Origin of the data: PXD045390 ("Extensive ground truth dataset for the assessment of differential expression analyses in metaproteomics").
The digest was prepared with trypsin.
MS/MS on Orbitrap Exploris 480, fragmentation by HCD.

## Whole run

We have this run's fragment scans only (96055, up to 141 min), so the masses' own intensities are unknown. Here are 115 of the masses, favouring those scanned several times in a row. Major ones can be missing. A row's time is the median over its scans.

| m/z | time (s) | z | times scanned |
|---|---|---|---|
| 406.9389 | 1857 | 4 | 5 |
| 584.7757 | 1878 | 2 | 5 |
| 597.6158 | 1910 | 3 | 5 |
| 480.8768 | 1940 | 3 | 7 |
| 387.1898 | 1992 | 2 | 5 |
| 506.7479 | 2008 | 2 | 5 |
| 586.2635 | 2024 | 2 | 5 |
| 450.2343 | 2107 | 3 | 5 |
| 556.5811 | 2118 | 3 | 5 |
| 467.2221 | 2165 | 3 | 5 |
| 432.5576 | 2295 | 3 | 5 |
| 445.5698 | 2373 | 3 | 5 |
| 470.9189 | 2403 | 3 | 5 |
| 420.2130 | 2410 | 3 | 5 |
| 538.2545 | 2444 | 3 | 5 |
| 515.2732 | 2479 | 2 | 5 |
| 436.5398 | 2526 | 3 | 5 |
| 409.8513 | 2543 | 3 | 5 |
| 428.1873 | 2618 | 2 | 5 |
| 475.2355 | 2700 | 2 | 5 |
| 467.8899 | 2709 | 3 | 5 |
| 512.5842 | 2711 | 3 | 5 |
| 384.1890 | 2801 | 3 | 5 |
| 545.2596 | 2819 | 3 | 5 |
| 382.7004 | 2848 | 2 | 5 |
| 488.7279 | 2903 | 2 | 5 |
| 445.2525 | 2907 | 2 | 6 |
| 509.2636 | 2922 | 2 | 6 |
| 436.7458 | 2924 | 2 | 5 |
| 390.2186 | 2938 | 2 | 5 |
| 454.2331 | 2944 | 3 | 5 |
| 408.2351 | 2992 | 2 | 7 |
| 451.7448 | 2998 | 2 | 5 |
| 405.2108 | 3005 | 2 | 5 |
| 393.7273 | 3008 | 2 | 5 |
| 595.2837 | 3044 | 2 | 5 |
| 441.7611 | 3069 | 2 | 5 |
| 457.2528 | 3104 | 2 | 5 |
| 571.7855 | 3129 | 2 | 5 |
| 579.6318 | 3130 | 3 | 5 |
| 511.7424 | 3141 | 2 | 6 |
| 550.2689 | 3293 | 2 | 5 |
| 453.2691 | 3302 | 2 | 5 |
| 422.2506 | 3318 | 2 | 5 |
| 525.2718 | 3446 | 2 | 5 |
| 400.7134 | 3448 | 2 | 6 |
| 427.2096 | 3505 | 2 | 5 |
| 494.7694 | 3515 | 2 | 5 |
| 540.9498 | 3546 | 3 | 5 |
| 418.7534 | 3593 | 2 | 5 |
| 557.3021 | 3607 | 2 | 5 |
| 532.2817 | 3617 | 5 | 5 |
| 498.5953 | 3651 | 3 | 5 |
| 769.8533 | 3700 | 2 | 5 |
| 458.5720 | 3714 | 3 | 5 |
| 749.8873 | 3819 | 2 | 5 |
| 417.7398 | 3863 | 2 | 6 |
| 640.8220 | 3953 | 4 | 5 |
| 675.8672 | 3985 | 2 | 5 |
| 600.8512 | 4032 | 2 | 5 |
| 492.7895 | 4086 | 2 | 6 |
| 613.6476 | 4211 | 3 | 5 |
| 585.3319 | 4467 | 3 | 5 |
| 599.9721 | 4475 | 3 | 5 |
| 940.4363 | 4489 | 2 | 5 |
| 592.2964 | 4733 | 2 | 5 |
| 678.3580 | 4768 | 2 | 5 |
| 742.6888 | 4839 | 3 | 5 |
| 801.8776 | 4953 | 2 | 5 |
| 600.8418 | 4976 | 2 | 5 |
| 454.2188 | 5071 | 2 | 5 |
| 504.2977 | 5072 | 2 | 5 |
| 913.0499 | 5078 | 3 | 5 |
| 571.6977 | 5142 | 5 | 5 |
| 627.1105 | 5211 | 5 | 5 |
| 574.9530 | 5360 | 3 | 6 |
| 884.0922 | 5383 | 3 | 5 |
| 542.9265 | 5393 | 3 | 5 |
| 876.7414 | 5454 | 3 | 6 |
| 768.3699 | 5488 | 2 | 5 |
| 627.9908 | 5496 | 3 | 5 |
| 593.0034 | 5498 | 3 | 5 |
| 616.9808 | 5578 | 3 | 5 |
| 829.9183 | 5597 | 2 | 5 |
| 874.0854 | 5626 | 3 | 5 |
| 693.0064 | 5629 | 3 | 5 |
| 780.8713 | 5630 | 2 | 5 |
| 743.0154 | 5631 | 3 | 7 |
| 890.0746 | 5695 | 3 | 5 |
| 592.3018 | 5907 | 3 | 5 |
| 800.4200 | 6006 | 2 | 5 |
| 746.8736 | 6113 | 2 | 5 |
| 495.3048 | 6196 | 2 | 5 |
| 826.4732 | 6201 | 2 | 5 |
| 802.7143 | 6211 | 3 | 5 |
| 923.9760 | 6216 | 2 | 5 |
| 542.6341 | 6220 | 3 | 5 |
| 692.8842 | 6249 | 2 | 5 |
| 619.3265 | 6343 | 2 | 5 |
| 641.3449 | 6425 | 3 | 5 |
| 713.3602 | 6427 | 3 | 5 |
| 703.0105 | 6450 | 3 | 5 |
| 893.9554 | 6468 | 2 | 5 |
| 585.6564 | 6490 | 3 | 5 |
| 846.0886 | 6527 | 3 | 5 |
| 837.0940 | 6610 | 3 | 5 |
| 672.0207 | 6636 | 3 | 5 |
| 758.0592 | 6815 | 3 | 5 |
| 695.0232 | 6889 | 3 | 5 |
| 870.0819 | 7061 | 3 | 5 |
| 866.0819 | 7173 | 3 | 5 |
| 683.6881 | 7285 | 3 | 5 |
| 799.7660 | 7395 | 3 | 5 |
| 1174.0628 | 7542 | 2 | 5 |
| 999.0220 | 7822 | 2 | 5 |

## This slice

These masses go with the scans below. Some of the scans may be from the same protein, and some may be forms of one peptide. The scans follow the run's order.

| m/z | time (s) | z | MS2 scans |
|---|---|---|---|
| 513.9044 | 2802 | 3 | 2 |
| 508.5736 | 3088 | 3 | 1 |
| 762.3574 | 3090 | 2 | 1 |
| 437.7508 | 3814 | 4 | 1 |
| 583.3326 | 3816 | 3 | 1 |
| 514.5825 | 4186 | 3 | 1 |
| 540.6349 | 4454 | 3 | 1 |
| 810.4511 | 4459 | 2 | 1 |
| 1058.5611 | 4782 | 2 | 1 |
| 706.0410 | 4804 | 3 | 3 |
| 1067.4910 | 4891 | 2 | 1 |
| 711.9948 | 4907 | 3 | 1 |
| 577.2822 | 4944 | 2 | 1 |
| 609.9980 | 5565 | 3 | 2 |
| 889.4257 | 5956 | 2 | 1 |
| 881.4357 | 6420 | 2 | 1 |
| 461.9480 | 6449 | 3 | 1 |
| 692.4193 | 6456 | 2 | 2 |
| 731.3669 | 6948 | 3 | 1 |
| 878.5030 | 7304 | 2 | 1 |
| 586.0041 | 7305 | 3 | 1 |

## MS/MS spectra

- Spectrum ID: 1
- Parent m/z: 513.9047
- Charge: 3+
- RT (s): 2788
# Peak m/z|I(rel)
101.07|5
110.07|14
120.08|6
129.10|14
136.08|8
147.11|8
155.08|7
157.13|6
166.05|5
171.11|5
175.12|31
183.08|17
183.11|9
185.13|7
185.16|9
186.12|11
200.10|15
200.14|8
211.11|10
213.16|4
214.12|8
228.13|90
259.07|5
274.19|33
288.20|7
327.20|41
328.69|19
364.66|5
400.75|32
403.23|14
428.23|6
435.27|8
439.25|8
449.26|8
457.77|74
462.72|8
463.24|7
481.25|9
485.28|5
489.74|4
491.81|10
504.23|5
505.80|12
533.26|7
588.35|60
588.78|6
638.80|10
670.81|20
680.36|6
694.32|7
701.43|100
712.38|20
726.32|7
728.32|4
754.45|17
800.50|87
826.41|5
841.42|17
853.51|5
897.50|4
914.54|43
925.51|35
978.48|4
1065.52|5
Best hit: AQM(+15.99)QSHEGGYFIR, 0.99
From: Homoserine dehydrogenase (hom1, Q1MHH4, Rhizobium johnstonii)
Assignments: 175.12 -> y1, 288.20 -> y2, 435.27 -> y3, 712.38 -> y6, 841.42 -> y7, 978.48 -> y8, 489.74 -> y8(2+), 1065.52 -> y9, 533.26 -> y9(2+), 670.81 -> y11(2+), 200.10 -> b2, 588.78 -> y10-NH3(2+), 638.80 -> y11-CH4SO(2+), 726.32 -> y12-NH3(2+), 183.08 -> b2-NH3, 101.07 -> imm(Q), 110.07 -> imm(H), 120.08 -> imm(F), 136.08 -> imm(Y)

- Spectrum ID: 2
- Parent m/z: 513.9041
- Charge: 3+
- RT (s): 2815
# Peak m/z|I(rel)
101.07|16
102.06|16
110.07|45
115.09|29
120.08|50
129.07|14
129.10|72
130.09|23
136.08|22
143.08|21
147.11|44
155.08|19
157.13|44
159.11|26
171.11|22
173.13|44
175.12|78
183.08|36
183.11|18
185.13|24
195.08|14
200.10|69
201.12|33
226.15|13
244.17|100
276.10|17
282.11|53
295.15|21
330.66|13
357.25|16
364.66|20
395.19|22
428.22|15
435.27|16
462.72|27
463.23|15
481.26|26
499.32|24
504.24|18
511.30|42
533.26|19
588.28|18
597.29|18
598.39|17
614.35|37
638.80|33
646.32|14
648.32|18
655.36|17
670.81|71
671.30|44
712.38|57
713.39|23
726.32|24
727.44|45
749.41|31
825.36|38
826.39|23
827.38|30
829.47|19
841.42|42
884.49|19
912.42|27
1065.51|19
The same precursor as scan 1 and at about the same time. Shared peaks include scan 1's b2, y1, y3, y6, y7, y9, y9(2+) and y11(2+).
Best hit: AQM(+15.99)QSHEGGYFIR, 0.99
From: Homoserine dehydrogenase (hom1, Q1MHH4, Rhizobium johnstonii)
Assignments: 175.12 -> y1, 435.27 -> y3, 655.36 -> y5, 712.38 -> y6, 841.42 -> y7, 1065.51 -> y9, 533.26 -> y9(2+), 597.29 -> y10(2+), 670.81 -> y11(2+), 200.10 -> b2, 588.28 -> y10-H2O(2+), 638.80 -> y11-CH4SO(2+), 726.32 -> y12-NH3(2+), 183.08 -> b2-NH3, 101.07 -> imm(Q), 102.06 -> imm(E), 110.07 -> imm(H), 120.08 -> imm(F), 136.08 -> imm(Y)

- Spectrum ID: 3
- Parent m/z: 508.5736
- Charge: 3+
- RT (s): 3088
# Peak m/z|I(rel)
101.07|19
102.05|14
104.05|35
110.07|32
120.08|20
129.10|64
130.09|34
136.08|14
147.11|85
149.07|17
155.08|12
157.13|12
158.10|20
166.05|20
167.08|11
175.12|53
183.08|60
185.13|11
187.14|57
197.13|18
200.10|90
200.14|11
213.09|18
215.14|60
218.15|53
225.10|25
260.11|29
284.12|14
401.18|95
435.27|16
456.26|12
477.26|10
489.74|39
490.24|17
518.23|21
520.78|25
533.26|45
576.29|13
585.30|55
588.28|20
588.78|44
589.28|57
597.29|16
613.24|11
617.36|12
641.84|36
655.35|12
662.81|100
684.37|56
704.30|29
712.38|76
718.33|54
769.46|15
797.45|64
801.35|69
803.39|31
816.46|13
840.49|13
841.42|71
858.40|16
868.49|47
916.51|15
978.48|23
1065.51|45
Compared with scan 2, the neutral mass is about 15.99 Da lighter. Recurring here: scan 2's y1, y3, y5, y6, y7, y9, y9(2+) and y10(2+). Moved by the same mass, divided by the ion's charge: scan 2's y11(2+) to 662.81.
Best hit: AQMQSHEGGYFIR, 0.99
From: Homoserine dehydrogenase (hom1, Q1MHH4, Rhizobium johnstonii)
Assignments: 175.12 -> y1, 435.27 -> y3, 655.35 -> y5, 712.38 -> y6, 841.42 -> y7, 978.48 -> y8, 489.74 -> y8(2+), 1065.51 -> y9, 533.26 -> y9(2+), 597.29 -> y10(2+), 662.81 -> y11(2+), 200.10 -> b2, 588.28 -> y10-H2O(2+), 588.78 -> y10-NH3(2+), 718.33 -> y12-NH3(2+), 183.08 -> b2-NH3, 101.07 -> imm(Q), 102.05 -> imm(E), 104.05 -> imm(M), 110.07 -> imm(H), 120.08 -> imm(F), 136.08 -> imm(Y), 589.28 -> y10-NH3(2+) isotope
Probably co-isolated: ARLDEVLAK [z=2] - 147.11 -> y1, 218.15 -> y2, 585.30 -> b5, 684.37 -> b6, 797.45 -> b7, 868.49 -> b8

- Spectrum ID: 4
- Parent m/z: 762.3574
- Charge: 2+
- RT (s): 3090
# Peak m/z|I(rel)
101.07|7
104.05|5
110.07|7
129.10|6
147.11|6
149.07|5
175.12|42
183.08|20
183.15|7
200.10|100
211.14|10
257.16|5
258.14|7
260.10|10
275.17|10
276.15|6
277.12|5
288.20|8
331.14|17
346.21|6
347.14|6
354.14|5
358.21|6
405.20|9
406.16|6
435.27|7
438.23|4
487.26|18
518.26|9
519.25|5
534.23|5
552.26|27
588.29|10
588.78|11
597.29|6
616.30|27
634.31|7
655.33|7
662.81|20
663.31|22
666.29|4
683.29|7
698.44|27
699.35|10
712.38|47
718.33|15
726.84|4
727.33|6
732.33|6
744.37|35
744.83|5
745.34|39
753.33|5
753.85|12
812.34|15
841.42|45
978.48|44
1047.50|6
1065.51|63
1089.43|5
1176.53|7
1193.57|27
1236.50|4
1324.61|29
The same neutral mass as scan 3, in a different charge state and at about the same time. Shared peaks include scan 3's y1, y3, y6, y7, y8, y9, y10(2+) and y11(2+).
Best hit: AQMQSHEGGYFIR, 0.99
From: Homoserine dehydrogenase (hom1, Q1MHH4, Rhizobium johnstonii)
Assignments: 175.12 -> y1, 288.20 -> y2, 435.27 -> y3, 712.38 -> y6, 841.42 -> y7, 978.48 -> y8, 1065.51 -> y9, 1193.57 -> y10, 597.29 -> y10(2+), 1324.61 -> y11, 662.81 -> y11(2+), 726.84 -> y12(2+), 200.10 -> b2, 331.14 -> b3, 683.29 -> b6, 812.34 -> b7, 1089.43 -> b10, 1236.50 -> b11, 1047.50 -> y9-H2O, 1176.53 -> y10-NH3, 588.29 -> y10-H2O(2+), 588.78 -> y10-NH3(2+), 718.33 -> y12-NH3(2+), 183.08 -> b2-NH3, 666.29 -> b12-H2O(2+), 753.85 -> precursor-NH3(2+), 260.10 -> int(QM), 347.14 -> int(MQS), 354.14 -> int(SHE), 101.07 -> imm(Q), 104.05 -> imm(M), 110.07 -> imm(H), 663.31 -> y11(2+) isotope

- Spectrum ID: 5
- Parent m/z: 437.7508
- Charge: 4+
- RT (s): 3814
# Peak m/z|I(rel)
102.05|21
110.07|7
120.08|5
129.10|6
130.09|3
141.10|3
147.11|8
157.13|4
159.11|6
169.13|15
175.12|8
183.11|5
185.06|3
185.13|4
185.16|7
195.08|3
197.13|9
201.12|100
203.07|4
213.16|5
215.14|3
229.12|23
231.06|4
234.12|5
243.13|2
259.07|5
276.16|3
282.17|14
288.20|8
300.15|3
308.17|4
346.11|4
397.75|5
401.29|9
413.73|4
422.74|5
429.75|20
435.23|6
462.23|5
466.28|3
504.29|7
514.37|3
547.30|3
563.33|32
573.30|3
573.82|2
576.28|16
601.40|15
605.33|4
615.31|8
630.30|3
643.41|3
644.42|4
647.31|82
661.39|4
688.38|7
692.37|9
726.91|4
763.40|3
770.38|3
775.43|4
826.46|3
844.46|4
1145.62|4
Best hit: VPVLGHPAATLEPYRK, 0.90
From: Homoserine dehydrogenase (hom1, Q1MHH4, Rhizobium johnstonii)
Assignments: 147.11 -> y1, 466.28 -> y3, 563.33 -> y4, 282.17 -> y4(2+), 692.37 -> y5, 726.91 -> y13(2+), 197.13 -> b2, 129.10 -> y1-H2O, 130.09 -> y1-NH3, 169.13 -> a2, 102.05 -> imm(E), 110.07 -> imm(H)
Probably co-isolated: DLANWEK [z=2] - 229.12 -> b2, 276.16 -> y2, 300.15 -> b3, 462.23 -> y3, 576.28 -> y4, 647.31 -> y5

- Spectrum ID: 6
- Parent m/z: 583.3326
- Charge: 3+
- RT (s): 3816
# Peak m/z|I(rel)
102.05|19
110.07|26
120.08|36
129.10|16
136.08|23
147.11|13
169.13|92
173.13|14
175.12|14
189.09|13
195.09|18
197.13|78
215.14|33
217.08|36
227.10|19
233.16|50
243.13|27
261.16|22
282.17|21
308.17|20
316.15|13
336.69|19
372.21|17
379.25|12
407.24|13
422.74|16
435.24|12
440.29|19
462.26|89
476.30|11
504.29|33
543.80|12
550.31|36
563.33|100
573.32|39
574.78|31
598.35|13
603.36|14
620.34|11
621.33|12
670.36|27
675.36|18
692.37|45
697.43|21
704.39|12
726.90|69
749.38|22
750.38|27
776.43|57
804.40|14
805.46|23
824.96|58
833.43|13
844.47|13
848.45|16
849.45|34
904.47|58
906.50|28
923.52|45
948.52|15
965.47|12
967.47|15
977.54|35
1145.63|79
The same neutral mass as scan 5, in a different charge state and at about the same time. Recurring here: that scan's b2, y1, y4, y4(2+), y5 and y13(2+).
Best hit: VPVLGHPAATLEPYRK, 0.99
From: Homoserine dehydrogenase (hom1, Q1MHH4, Rhizobium johnstonii)
Assignments: 147.11 -> y1, 563.33 -> y4, 282.17 -> y4(2+), 692.37 -> y5, 805.46 -> y6, 906.50 -> y7, 977.54 -> y8, 1145.63 -> y10, 573.32 -> y10(2+), 670.36 -> y12(2+), 726.90 -> y13(2+), 776.43 -> y14(2+), 824.96 -> y15(2+), 550.31 -> y15(3+), 197.13 -> b2, 603.36 -> b6, 129.10 -> y1-H2O, 169.13 -> a2, 195.09 -> int(GH), 215.14 -> int(TL), 227.10 -> int(EP), 308.17 -> int(LGH), 407.24 -> int(VLGH), 504.29 -> int(PVLGH), 102.05 -> imm(E), 110.07 -> imm(H), 136.08 -> imm(Y)
Probably co-isolated: IEPEVSAPPVK [z=2] - 243.13 -> b2, 440.29 -> y4, 598.35 -> y6, 697.43 -> y7, 923.52 -> y9

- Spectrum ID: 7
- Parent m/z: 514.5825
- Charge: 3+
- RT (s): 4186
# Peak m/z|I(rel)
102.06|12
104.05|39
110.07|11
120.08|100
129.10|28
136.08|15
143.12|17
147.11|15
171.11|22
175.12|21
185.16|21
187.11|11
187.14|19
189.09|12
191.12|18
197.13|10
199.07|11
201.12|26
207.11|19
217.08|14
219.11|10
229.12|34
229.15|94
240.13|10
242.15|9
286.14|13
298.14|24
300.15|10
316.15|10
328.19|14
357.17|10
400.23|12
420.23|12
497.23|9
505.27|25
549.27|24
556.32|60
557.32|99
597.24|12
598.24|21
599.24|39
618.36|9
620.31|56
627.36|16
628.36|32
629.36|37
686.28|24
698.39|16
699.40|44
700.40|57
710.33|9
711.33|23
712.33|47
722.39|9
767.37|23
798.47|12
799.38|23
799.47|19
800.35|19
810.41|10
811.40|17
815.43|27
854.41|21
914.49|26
Best hit: MEKEGLSFAEC(+57.02)LK, 0.99
From: Homoserine dehydrogenase (hom1, Q1MHH4, Rhizobium johnstonii)
Assignments: 147.11 -> y1, 420.23 -> y3, 549.27 -> y4, 620.31 -> y5, 767.37 -> y6, 854.41 -> y7, 129.10 -> y1-H2O, 102.06 -> imm(E), 104.05 -> imm(M), 120.08 -> imm(F)

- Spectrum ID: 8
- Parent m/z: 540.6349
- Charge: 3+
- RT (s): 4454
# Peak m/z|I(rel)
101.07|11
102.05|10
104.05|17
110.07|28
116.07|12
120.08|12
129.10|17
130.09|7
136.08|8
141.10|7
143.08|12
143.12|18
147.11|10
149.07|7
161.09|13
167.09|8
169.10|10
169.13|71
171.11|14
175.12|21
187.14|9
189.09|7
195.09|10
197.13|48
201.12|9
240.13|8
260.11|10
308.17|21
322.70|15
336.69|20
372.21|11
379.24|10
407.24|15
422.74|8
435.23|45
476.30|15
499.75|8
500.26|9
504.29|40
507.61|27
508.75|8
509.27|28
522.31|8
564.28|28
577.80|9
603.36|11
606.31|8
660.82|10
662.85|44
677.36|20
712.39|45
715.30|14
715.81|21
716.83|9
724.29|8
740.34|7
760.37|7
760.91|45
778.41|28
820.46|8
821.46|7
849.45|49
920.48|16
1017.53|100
Compared with scan 5, this peptide measures about 128.09 Da lighter. Shared peaks include scan 5's b2. Moved by the same mass, divided by the ion's charge: that scan's y4 to 435.23 (y3 here), y5 to 564.28 (y4 here), y13(2+) to 662.85 (y12(2+) here).
Best hit: VPVLGHPAATLEPYR, 0.99
From: Homoserine dehydrogenase (hom1, Q1MHH4, Rhizobium johnstonii)
Assignments: 175.12 -> y1, 435.23 -> y3, 564.28 -> y4, 677.36 -> y5, 778.41 -> y6, 849.45 -> y7, 920.48 -> y8, 1017.53 -> y9, 509.27 -> y9(2+), 577.80 -> y10(2+), 606.31 -> y11(2+), 662.85 -> y12(2+), 712.39 -> y13(2+), 760.91 -> y14(2+), 507.61 -> y14(3+), 197.13 -> b2, 603.36 -> b6, 500.26 -> y9-H2O(2+), 169.13 -> a2, 141.10 -> int(PA-CO), 143.08 -> int(AA), 143.12 -> int(LG-CO), 167.09 -> int(GH-CO), 169.10 -> int(PA), 171.11 -> int(LG), 195.09 -> int(GH), 240.13 -> int(PAA), 308.17 -> int(LGH), 407.24 -> int(VLGH), 504.29 -> int(PVLGH), 102.05 -> imm(E), 110.07 -> imm(H), 136.08 -> imm(Y)

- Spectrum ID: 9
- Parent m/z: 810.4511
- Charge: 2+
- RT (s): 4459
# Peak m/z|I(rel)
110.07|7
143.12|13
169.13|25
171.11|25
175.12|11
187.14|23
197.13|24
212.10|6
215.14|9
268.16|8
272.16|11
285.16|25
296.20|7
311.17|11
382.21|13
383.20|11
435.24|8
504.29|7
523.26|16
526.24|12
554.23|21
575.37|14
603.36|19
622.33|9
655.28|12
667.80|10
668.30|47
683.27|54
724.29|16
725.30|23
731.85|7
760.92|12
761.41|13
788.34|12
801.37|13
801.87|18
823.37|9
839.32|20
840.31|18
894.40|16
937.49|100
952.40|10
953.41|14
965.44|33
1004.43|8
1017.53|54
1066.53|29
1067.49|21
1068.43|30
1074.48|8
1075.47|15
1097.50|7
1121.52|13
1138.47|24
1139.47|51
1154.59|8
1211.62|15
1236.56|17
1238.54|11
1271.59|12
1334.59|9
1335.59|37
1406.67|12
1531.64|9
The same neutral mass as scan 8, at another charge and at about the same time. Recurring here: that scan's b2, b6, y1, y3, y9 and y14(2+).
Best hit: VPVLGHPAATLEPYR, 0.99
From: Homoserine dehydrogenase (hom1, Q1MHH4, Rhizobium johnstonii)
Assignments: 175.12 -> y1, 435.24 -> y3, 1017.53 -> y9, 1154.59 -> y10, 1211.62 -> y11, 760.92 -> y14(2+), 197.13 -> b2, 296.20 -> b3, 603.36 -> b6, 169.13 -> a2, 575.37 -> a6, 110.07 -> imm(H), 761.41 -> y14(2+) isotope
Probably co-isolated: VANPVADLDGDEM(+15.99)TR [z=2] - 171.11 -> b2, 285.16 -> b3, 382.21 -> b4, 724.29 -> y6, 839.32 -> y7, 952.40 -> y8, 1138.47 -> y10, 1334.59 -> y12

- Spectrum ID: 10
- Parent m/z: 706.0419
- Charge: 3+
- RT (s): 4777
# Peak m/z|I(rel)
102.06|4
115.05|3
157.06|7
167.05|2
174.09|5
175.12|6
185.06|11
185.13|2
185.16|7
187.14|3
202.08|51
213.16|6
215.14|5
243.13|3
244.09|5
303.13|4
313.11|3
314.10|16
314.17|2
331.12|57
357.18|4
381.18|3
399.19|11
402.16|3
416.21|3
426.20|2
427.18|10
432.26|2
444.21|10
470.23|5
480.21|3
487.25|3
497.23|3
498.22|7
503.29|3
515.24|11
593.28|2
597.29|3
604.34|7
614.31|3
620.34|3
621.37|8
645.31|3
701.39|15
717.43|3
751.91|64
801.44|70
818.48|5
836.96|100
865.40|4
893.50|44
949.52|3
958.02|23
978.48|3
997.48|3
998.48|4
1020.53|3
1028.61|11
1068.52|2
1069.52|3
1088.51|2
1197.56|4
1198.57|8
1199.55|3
Best hit: SNELAVTC(+57.02)GRPITITAVSAR, 0.99
From: Homoserine dehydrogenase (hom1, Q1MHH4, Rhizobium johnstonii)
Assignments: 175.12 -> y1, 432.26 -> y4, 503.29 -> y5, 604.34 -> y6, 717.43 -> y7, 818.48 -> y8, 1028.61 -> y10, 621.37 -> y12(2+), 701.39 -> y13(2+), 751.91 -> y14(2+), 801.44 -> y15(2+), 836.96 -> y16(2+), 893.50 -> y17(2+), 958.02 -> y18(2+), 202.08 -> b2, 331.12 -> b3, 444.21 -> b4, 515.24 -> b5, 614.31 -> b6, 1088.51 -> b10, 593.28 -> b11(2+), 949.52 -> y18-NH3(2+), 185.06 -> b2-NH3, 313.11 -> b3-H2O, 314.10 -> b3-NH3, 426.20 -> b4-H2O, 427.18 -> b4-NH3, 497.23 -> b5-H2O, 498.22 -> b5-NH3, 597.29 -> b6-NH3, 174.09 -> a2, 303.13 -> a3, 416.21 -> a4, 487.25 -> a5, 185.13 -> int(LA), 187.14 -> int(IT-CO), 215.14 -> int(IT), 243.13 -> int(EL), 244.09 -> int(NE), 102.06 -> imm(E)

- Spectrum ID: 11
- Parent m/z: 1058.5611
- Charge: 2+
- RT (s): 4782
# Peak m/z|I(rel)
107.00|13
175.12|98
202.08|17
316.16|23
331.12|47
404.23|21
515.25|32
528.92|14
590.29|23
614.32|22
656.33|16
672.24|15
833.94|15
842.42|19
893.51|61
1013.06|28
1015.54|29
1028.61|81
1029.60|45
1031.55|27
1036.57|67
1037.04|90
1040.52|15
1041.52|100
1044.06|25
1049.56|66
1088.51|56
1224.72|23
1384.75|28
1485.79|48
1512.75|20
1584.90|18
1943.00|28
Same neutral mass as scan 10, in a different charge state and at about the same time. Shared peaks include that scan's b2, b3, b5, b6, b10, y1, y10 and y17(2+).
Best hit: SNELAVTC(+57.02)GRPITITAVSAR, 0.90
From: Homoserine dehydrogenase (hom1, Q1MHH4, Rhizobium johnstonii)
Assignments: 175.12 -> y1, 1028.61 -> y10, 893.51 -> y17(2+), 202.08 -> b2, 331.12 -> b3, 515.25 -> b5, 614.32 -> b6, 1088.51 -> b10, 316.16 -> y3-NH3, 1224.72 -> y12-NH3, 1384.75 -> y13-NH3, 1485.79 -> y14-NH3, 833.94 -> b16-H2O(2+), 1049.56 -> precursor-H2O(2+)

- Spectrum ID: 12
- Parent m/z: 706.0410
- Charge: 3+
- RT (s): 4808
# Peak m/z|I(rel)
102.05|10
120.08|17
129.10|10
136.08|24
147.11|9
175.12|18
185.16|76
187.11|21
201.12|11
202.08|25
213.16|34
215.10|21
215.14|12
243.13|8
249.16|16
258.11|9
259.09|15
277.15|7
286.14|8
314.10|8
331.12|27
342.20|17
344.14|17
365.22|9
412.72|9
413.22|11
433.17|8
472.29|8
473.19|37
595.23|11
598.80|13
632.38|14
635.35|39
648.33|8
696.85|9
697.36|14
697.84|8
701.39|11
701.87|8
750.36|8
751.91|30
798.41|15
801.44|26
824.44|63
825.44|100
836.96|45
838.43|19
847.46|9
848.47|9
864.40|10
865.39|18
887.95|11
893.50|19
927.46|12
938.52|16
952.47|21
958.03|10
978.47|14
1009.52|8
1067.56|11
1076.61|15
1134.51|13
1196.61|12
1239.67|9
The same precursor as scan 10. Recurring here: that scan's b2, b3, y1, y14(2+), y15(2+), y16(2+), y17(2+) and y18(2+).
Best hit: SNELAVTC(+57.02)GRPITITAVSAR, 0.90
From: Homoserine dehydrogenase (hom1, Q1MHH4, Rhizobium johnstonii)
Assignments: 175.12 -> y1, 751.91 -> y14(2+), 801.44 -> y15(2+), 836.96 -> y16(2+), 893.50 -> y17(2+), 958.03 -> y18(2+), 202.08 -> b2, 331.12 -> b3, 314.10 -> b3-NH3, 697.36 -> b7-H2O, 798.41 -> b15-H2O(2+), 102.05 -> imm(E)

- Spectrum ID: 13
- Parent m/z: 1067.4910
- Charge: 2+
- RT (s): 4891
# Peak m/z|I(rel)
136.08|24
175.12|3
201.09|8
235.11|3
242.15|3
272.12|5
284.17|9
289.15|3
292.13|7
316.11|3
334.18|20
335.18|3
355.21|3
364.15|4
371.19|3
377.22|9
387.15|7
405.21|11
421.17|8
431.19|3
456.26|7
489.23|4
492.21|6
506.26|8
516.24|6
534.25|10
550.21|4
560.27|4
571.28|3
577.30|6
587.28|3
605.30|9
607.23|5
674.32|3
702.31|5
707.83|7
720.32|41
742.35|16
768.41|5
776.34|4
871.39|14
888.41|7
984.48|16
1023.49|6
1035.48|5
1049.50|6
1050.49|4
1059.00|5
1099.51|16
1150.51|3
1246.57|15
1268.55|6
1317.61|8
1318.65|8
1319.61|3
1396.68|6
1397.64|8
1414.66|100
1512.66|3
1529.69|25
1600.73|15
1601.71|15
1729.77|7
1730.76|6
Best hit: LGYAEADPAFDIEGNDTAHK, 0.99
From: Homoserine dehydrogenase (hom1, Q1MHH4, Rhizobium johnstonii)
Assignments: 284.17 -> y2, 355.21 -> y3, 456.26 -> y4, 571.28 -> y5, 742.35 -> y7, 871.39 -> y8, 984.48 -> y9, 1099.51 -> y10, 1246.57 -> y11, 1317.61 -> y12, 1414.66 -> y13, 707.83 -> y13(2+), 1529.69 -> y14, 1600.73 -> y15, 1729.77 -> y16, 334.18 -> b3, 405.21 -> b4, 534.25 -> b5, 605.30 -> b6, 720.32 -> b7, 888.41 -> b9, 1035.48 -> b10, 1150.51 -> b11, 1397.64 -> y13-NH3, 1512.66 -> y14-NH3, 516.24 -> b5-H2O, 587.28 -> b6-H2O, 702.31 -> b7-H2O, 377.22 -> a4, 506.26 -> a5, 577.30 -> a6, 201.09 -> int(AE), 235.11 -> int(YA), 272.12 -> int(AEA), 292.13 -> int(GYA), 316.11 -> int(EAD), 364.15 -> int(YAE), 387.15 -> int(AEAD), 421.17 -> int(GYAE), 136.08 -> imm(Y)

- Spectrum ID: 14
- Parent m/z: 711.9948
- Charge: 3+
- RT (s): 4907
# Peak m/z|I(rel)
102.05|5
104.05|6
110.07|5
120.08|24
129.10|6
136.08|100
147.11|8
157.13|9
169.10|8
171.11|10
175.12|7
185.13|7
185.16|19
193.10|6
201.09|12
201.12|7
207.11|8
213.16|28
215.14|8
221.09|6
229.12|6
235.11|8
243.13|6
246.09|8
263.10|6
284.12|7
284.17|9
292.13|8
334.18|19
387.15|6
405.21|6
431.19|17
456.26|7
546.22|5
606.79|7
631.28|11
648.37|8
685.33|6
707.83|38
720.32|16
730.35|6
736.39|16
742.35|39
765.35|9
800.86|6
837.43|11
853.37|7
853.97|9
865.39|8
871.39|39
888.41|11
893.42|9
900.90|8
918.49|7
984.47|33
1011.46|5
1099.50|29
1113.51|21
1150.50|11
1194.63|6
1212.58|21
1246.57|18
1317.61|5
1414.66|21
Same neutral mass as scan 13, in a different charge state and at about the same time. Shared peaks include that scan's y7, y8, y9, y10, y11, y12, y13 and y13(2+).
Best hit: LGYAEADPAFDIEGNDTAHK, 0.99
From: Homoserine dehydrogenase (hom1, Q1MHH4, Rhizobium johnstonii)
Assignments: 147.11 -> y1, 284.17 -> y2, 456.26 -> y4, 685.33 -> y6, 742.35 -> y7, 871.39 -> y8, 984.47 -> y9, 1099.50 -> y10, 1246.57 -> y11, 1317.61 -> y12, 1414.66 -> y13, 707.83 -> y13(2+), 765.35 -> y14(2+), 800.86 -> y15(2+), 865.39 -> y16(2+), 900.90 -> y17(2+), 171.11 -> b2, 334.18 -> b3, 405.21 -> b4, 720.32 -> b7, 888.41 -> b9, 1150.50 -> b11, 129.10 -> y1-H2O, 169.10 -> int(PA), 193.10 -> int(GY-CO), 201.09 -> int(AE), 201.12 -> int(DI-CO), 207.11 -> int(YA-CO), 215.14 -> int(IE-CO), 221.09 -> int(GY), 229.12 -> int(DI), 235.11 -> int(YA), 243.13 -> int(IE), 263.10 -> int(FD), 284.12 -> int(ADP), 292.13 -> int(GYA), 387.15 -> int(AEAD), 431.19 -> int(DPAF), 102.05 -> imm(E), 110.07 -> imm(H), 120.08 -> imm(F), 136.08 -> imm(Y)

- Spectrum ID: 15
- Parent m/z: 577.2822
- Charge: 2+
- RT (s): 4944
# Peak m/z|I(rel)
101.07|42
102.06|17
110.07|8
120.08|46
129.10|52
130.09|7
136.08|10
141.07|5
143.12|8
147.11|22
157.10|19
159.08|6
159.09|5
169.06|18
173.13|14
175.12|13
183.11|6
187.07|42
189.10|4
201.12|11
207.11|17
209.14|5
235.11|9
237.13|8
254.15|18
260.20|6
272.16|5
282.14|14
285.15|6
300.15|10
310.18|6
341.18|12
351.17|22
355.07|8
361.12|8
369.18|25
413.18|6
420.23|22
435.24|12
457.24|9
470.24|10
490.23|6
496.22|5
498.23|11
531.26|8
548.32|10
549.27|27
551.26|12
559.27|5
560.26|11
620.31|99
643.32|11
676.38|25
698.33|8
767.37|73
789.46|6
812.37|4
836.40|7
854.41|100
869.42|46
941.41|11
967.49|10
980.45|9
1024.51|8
Compared with scan 7, the neutral mass is about 388.18 Da lighter. The peaks in common include that scan's y1, y3, y4, y5, y6 and y7.
Best hit: EGLSFAEC(+57.02)LK, 0.99
From: Homoserine dehydrogenase (hom1, Q1MHH4, Rhizobium johnstonii)
Assignments: 147.11 -> y1, 260.20 -> y2, 420.23 -> y3, 549.27 -> y4, 620.31 -> y5, 767.37 -> y6, 854.41 -> y7, 967.49 -> y8, 1024.51 -> y9, 187.07 -> b2, 300.15 -> b3, 129.10 -> y1-H2O, 130.09 -> y1-NH3, 531.26 -> y4-H2O, 836.40 -> y7-H2O, 169.06 -> b2-H2O, 282.14 -> b3-H2O, 369.18 -> b4-H2O, 102.06 -> a1, 159.08 -> a2, 173.13 -> int(LS-CO), 183.11 -> int(LS-H2O), 201.12 -> int(LS), 207.11 -> int(SF-CO), 235.11 -> int(SF), 361.12 -> int(AEC(+57.02)), 120.08 -> imm(F)
Probably co-isolated: GVQPEWFYK [z=2] - 157.10 -> b2, 285.15 -> b3, 310.18 -> y2, 457.24 -> y3, 643.32 -> y4, 869.42 -> y6

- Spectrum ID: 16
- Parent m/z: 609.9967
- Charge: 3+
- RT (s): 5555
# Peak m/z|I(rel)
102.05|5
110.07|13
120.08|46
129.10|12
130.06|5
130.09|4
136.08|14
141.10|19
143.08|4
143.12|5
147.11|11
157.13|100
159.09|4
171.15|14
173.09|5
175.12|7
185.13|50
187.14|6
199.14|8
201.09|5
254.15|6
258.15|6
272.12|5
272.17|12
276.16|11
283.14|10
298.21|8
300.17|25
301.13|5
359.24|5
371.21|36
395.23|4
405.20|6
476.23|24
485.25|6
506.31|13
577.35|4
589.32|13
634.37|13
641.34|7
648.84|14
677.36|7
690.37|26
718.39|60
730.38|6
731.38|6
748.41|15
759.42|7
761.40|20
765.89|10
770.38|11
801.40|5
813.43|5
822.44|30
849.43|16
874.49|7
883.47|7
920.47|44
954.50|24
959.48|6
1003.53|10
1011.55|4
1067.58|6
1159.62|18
Best hit: ALLAYHGVELATIAEEK, 0.99
From: Homoserine dehydrogenase (hom1, Q1MHH4, Rhizobium johnstonii)
Assignments: 147.11 -> y1, 276.16 -> y2, 405.20 -> y3, 476.23 -> y4, 589.32 -> y5, 690.37 -> y6, 761.40 -> y7, 874.49 -> y8, 1003.53 -> y9, 1159.62 -> y11, 648.84 -> y12(2+), 730.38 -> y13(2+), 765.89 -> y14(2+), 822.44 -> y15(2+), 185.13 -> b2, 298.21 -> b3, 954.50 -> b9, 1067.58 -> b10, 129.10 -> y1-H2O, 130.09 -> y1-NH3, 813.43 -> y15-H2O(2+), 157.13 -> a2, 173.09 -> int(AT), 201.09 -> int(AE), 301.13 -> int(YH), 485.25 -> int(LAYH), 102.05 -> imm(E), 110.07 -> imm(H), 136.08 -> imm(Y)
Probably co-isolated: VVDTTSAGDSFNGAFLAR [z=3] - 175.12 -> y1, 199.14 -> b2, 359.24 -> y3, 506.31 -> y4, 577.35 -> y5, 634.37 -> y6, 748.41 -> y7

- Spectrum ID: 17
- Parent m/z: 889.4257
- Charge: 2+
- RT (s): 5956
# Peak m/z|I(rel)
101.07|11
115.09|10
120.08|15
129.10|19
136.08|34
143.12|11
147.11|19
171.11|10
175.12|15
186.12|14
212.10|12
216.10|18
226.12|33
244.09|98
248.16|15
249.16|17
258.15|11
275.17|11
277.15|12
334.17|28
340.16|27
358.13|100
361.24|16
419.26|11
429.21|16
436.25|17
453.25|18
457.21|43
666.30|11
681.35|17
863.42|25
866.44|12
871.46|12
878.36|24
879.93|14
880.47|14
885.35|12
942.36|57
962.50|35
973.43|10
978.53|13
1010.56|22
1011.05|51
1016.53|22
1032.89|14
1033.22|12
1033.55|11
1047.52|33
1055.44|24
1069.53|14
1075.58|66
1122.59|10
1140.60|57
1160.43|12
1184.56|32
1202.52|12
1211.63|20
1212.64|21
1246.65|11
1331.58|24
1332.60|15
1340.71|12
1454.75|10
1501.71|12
Best hit: IYGIM(+15.99)N(+0.98)GTC(+57.02)NYILTK, 0.99
From: Homoserine dehydrogenase (hom1, Q1MHH4, Rhizobium johnstonii)
Assignments: 147.11 -> y1, 248.16 -> y2, 361.24 -> y3, 1069.53 -> y9, 1184.56 -> y10, 1331.58 -> y11, 666.30 -> y11(2+), 1501.71 -> y13, 277.15 -> b2, 334.17 -> b3, 129.10 -> y1-H2O, 249.16 -> a2, 136.08 -> imm(Y)

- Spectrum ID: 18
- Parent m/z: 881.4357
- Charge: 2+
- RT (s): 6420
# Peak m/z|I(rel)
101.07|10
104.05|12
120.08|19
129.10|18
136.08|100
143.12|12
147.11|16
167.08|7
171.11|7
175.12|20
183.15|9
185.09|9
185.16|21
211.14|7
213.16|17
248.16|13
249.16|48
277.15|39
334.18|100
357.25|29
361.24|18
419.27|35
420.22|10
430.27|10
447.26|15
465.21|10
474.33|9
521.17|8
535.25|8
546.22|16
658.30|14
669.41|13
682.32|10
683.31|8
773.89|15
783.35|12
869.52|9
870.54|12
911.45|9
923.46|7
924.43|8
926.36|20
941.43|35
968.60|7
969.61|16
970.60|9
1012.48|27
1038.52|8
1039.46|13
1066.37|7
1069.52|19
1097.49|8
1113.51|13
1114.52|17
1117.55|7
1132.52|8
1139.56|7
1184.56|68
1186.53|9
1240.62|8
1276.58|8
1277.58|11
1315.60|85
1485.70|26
Compared with scan 17, this peptide measures about 15.98 Da lighter. Shared peaks include that scan's b2, b3, y1, y2, y3 and y10. Shifted by that mass, divided by the ion's charge: scan 17's y11 to 1315.60, y11(2+) to 658.30, y13 to 1485.70.
Best hit: IYGIMN(+0.98)GTC(+57.02)NYILTK, 0.99
From: Homoserine dehydrogenase (hom1, Q1MHH4, Rhizobium johnstonii)
Assignments: 147.11 -> y1, 248.16 -> y2, 361.24 -> y3, 474.33 -> y4, 1184.56 -> y10, 1315.60 -> y11, 658.30 -> y11(2+), 1485.70 -> y13, 277.15 -> b2, 334.18 -> b3, 447.26 -> b4, 129.10 -> y1-H2O, 249.16 -> a2, 419.27 -> a4, 143.12 -> int(GI-CO), 171.11 -> int(GI), 465.21 -> int(YGIM), 104.05 -> imm(M), 136.08 -> imm(Y)

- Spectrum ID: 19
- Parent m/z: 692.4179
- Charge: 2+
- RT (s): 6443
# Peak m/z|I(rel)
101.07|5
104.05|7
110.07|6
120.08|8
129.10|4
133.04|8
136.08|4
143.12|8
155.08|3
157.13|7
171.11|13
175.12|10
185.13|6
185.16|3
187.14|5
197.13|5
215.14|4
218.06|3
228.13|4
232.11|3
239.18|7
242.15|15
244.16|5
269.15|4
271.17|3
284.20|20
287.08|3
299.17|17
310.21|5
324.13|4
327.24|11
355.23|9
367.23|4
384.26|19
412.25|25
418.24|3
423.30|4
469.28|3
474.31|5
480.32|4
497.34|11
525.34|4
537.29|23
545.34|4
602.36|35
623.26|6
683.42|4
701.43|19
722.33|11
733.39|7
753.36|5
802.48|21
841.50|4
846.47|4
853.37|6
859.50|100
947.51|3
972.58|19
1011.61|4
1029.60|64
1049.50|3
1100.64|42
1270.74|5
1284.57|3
Best hit: IGIAGLGTVGASLVR, 0.99
From: Homoserine dehydrogenase (hom1, Q1MHH4, Rhizobium johnstonii)
Assignments: 175.12 -> y1, 474.31 -> y4, 545.34 -> y5, 602.36 -> y6, 701.43 -> y7, 802.48 -> y8, 859.50 -> y9, 972.58 -> y10, 1029.60 -> y11, 1100.64 -> y12, 1270.74 -> y14, 171.11 -> b2, 284.20 -> b3, 355.23 -> b4, 412.25 -> b5, 525.34 -> b6, 143.12 -> a2, 327.24 -> a4, 384.26 -> a5, 497.34 -> a6, 157.13 -> int(IA-CO), 185.13 -> int(IA), 228.13 -> int(GLG), 242.15 -> int(GIA), 299.17 -> int(GIAG)
Probably co-isolated: DAHPMAVMC(+57.02)GC(+57.02)VGALSAFYHDSTDITDPHQR [z=5] - 324.13 -> b3, 537.29 -> y4, 623.26 -> b6, 722.33 -> b7, 753.36 -> y6, 853.37 -> b8

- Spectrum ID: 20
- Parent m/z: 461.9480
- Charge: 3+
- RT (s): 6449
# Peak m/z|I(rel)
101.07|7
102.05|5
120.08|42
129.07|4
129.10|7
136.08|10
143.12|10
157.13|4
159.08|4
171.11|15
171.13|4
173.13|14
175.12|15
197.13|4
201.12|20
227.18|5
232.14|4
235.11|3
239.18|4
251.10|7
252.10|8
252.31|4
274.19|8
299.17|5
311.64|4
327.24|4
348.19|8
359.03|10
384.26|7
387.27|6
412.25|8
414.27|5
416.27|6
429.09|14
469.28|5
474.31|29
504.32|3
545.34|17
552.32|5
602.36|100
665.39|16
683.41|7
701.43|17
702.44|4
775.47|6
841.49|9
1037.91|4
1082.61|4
The same neutral mass as scan 19, in a different charge state and at about the same time. Shared peaks include that scan's b2, b5, y1, y4, y5, y6 and y7.
Best hit: IGIAGLGTVGASLVR, 0.99
From: Homoserine dehydrogenase (hom1, Q1MHH4, Rhizobium johnstonii)
Assignments: 175.12 -> y1, 274.19 -> y2, 387.27 -> y3, 474.31 -> y4, 545.34 -> y5, 602.36 -> y6, 701.43 -> y7, 171.11 -> b2, 412.25 -> b5, 683.41 -> b8, 841.49 -> y9-H2O, 665.39 -> b8-H2O, 143.12 -> a2, 101.07 -> int(AG-CO), 129.07 -> int(AG), 159.08 -> int(GT), 173.13 -> int(TV-CO), 201.12 -> int(TV), 299.17 -> int(GIAG)

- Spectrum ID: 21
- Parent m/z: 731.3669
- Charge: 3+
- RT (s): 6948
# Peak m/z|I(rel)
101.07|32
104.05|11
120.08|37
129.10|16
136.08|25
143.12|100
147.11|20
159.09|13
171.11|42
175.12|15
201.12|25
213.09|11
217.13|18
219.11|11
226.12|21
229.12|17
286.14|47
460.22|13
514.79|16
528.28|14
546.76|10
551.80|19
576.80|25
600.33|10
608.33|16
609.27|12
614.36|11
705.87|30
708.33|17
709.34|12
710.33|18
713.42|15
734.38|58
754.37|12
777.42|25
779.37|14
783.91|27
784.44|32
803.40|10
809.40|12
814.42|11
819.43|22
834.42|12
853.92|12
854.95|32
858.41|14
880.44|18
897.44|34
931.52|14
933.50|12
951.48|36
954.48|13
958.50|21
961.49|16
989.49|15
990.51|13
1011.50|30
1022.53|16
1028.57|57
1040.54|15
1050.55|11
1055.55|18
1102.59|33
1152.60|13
Best hit: GIDLSTVTWFDRPEDLAEK, 0.90
From: Homoserine dehydrogenase (hom1, Q1MHH4, Rhizobium johnstonii)
Assignments: 147.11 -> y1, 803.40 -> y13(2+), 853.92 -> y14(2+), 897.44 -> y15(2+), 1011.50 -> y17(2+), 171.11 -> b2, 286.14 -> b3, 809.40 -> b14(2+), 129.10 -> y1-H2O, 143.12 -> a2, 120.08 -> imm(F), 159.09 -> imm(W)

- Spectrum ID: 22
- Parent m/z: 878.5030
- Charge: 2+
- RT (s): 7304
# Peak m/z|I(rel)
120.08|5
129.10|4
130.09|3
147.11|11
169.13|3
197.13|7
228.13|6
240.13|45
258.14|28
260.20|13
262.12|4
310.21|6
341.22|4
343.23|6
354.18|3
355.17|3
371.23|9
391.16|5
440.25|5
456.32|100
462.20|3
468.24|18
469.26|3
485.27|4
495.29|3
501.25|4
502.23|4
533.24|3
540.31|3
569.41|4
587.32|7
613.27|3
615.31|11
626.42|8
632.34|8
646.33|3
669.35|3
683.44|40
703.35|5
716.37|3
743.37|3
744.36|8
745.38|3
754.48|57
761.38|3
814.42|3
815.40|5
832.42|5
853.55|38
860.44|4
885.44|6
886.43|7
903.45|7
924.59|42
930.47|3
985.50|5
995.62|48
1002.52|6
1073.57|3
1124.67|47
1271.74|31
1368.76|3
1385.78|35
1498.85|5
Best hit: GSLLNFEAAVAGGIPVIK, 0.99
From: Homoserine dehydrogenase (hom1, Q1MHH4, Rhizobium johnstonii)
Assignments: 147.11 -> y1, 260.20 -> y2, 456.32 -> y4, 569.41 -> y5, 626.42 -> y6, 683.44 -> y7, 754.48 -> y8, 853.55 -> y9, 924.59 -> y10, 995.62 -> y11, 1124.67 -> y12, 1271.74 -> y13, 1385.78 -> y14, 1498.85 -> y15, 258.14 -> b3, 371.23 -> b4, 485.27 -> b5, 632.34 -> b6, 761.38 -> b7, 832.42 -> b8, 903.45 -> b9, 1002.52 -> b10, 1073.57 -> b11, 129.10 -> y1-H2O, 130.09 -> y1-NH3, 1368.76 -> y14-NH3, 240.13 -> b3-H2O, 468.24 -> b5-NH3, 615.31 -> b6-NH3, 743.37 -> b7-H2O, 744.36 -> b7-NH3, 814.42 -> b8-H2O, 815.40 -> b8-NH3, 885.44 -> b9-H2O, 886.43 -> b9-NH3, 985.50 -> b10-NH3, 343.23 -> a4, 169.13 -> int(PV-CO), 197.13 -> int(PV), 228.13 -> int(LN), 262.12 -> int(NF), 310.21 -> int(IPV), 341.22 -> int(LLN), 391.16 -> int(NFE), 462.20 -> int(NFEA), 120.08 -> imm(F)

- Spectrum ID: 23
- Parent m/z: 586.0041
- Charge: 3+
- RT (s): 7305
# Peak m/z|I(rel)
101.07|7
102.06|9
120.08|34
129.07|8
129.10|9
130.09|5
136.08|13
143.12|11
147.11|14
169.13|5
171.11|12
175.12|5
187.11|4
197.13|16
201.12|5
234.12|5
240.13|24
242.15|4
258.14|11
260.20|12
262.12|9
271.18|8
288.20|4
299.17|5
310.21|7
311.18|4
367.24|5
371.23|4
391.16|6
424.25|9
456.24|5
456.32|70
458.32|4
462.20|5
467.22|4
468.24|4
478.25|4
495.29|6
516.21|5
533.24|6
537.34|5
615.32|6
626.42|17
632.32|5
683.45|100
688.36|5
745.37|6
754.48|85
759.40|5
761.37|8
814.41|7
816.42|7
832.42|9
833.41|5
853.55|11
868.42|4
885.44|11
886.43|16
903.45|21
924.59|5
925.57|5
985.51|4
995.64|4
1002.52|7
Same neutral mass as scan 22, in a different charge state and at about the same time. The peaks in common include scan 22's y1, y2, y4, y6, y7, y8, y9 and y10.
Best hit: GSLLNFEAAVAGGIPVIK, 0.99
From: Homoserine dehydrogenase (hom1, Q1MHH4, Rhizobium johnstonii)
Assignments: 147.11 -> y1, 260.20 -> y2, 456.32 -> y4, 626.42 -> y6, 683.45 -> y7, 754.48 -> y8, 853.55 -> y9, 924.59 -> y10, 258.14 -> b3, 371.23 -> b4, 761.37 -> b7, 832.42 -> b8, 903.45 -> b9, 1002.52 -> b10, 129.10 -> y1-H2O, 130.09 -> y1-NH3, 240.13 -> b3-H2O, 468.24 -> b5-NH3, 615.32 -> b6-NH3, 814.41 -> b8-H2O, 885.44 -> b9-H2O, 886.43 -> b9-NH3, 985.51 -> b10-NH3, 101.07 -> int(AG-CO), 129.07 -> int(AG), 143.12 -> int(AV-CO), 169.13 -> int(PV-CO), 171.11 -> int(AV), 197.13 -> int(PV), 201.12 -> int(SL), 234.12 -> int(NF-CO), 262.12 -> int(NF), 299.17 -> int(AVAG), 310.21 -> int(IPV), 367.24 -> int(GIPV), 462.20 -> int(NFEA), 102.06 -> imm(E), 120.08 -> imm(F)

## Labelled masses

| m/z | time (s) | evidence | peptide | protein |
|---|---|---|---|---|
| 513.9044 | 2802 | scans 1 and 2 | AQM(+15.99)QSHEGGYFIR | hom1 |
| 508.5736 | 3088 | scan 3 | AQMQSHEGGYFIR | hom1 |
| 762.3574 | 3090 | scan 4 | AQMQSHEGGYFIR | hom1 |
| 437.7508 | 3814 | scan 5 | VPVLGHPAATLEPYRK | hom1 |
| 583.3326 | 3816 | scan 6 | VPVLGHPAATLEPYRK | hom1 |
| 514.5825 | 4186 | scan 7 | MEKEGLSFAEC(+57.02)LK | hom1 |
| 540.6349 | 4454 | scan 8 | VPVLGHPAATLEPYR | hom1 |
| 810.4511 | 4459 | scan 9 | VPVLGHPAATLEPYR | hom1 |
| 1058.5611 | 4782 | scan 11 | SNELAVTC(+57.02)GRPITITAVSAR | hom1 |
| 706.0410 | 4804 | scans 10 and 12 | SNELAVTC(+57.02)GRPITITAVSAR | hom1 |
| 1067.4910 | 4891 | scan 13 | LGYAEADPAFDIEGNDTAHK | hom1 |
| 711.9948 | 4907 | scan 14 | LGYAEADPAFDIEGNDTAHK | hom1 |
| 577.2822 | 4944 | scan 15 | EGLSFAEC(+57.02)LK | hom1 |
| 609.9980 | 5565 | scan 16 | ALLAYHGVELATIAEEK | hom1 |
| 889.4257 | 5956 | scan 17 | IYGIM(+15.99)N(+0.98)GTC(+57.02)NYILTK | hom1 |
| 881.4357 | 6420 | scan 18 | IYGIMN(+0.98)GTC(+57.02)NYILTK | hom1 |
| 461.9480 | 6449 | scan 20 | IGIAGLGTVGASLVR | hom1 |
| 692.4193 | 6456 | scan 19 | IGIAGLGTVGASLVR | hom1 |
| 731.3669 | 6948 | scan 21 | GIDLSTVTWFDRPEDLAEK | hom1 |
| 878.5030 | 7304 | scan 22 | GSLLNFEAAVAGGIPVIK | hom1 |
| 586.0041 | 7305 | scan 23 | GSLLNFEAAVAGGIPVIK | hom1 |

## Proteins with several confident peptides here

- Scans 1, 2, 3, 4, 5, 6, 7, 8, 9, 10, 11, 12, 13, 14, 15, 16, 17, 18, 19, 20, 21, 22 and 23: 12 peptides of Homoserine dehydrogenase (hom1, Q1MHH4, Rhizobium johnstonii). These scans cover residues 7-21, 27-46, 53-71, 108-142, 156-183, 188-207 and 329-357 of its 441 residues.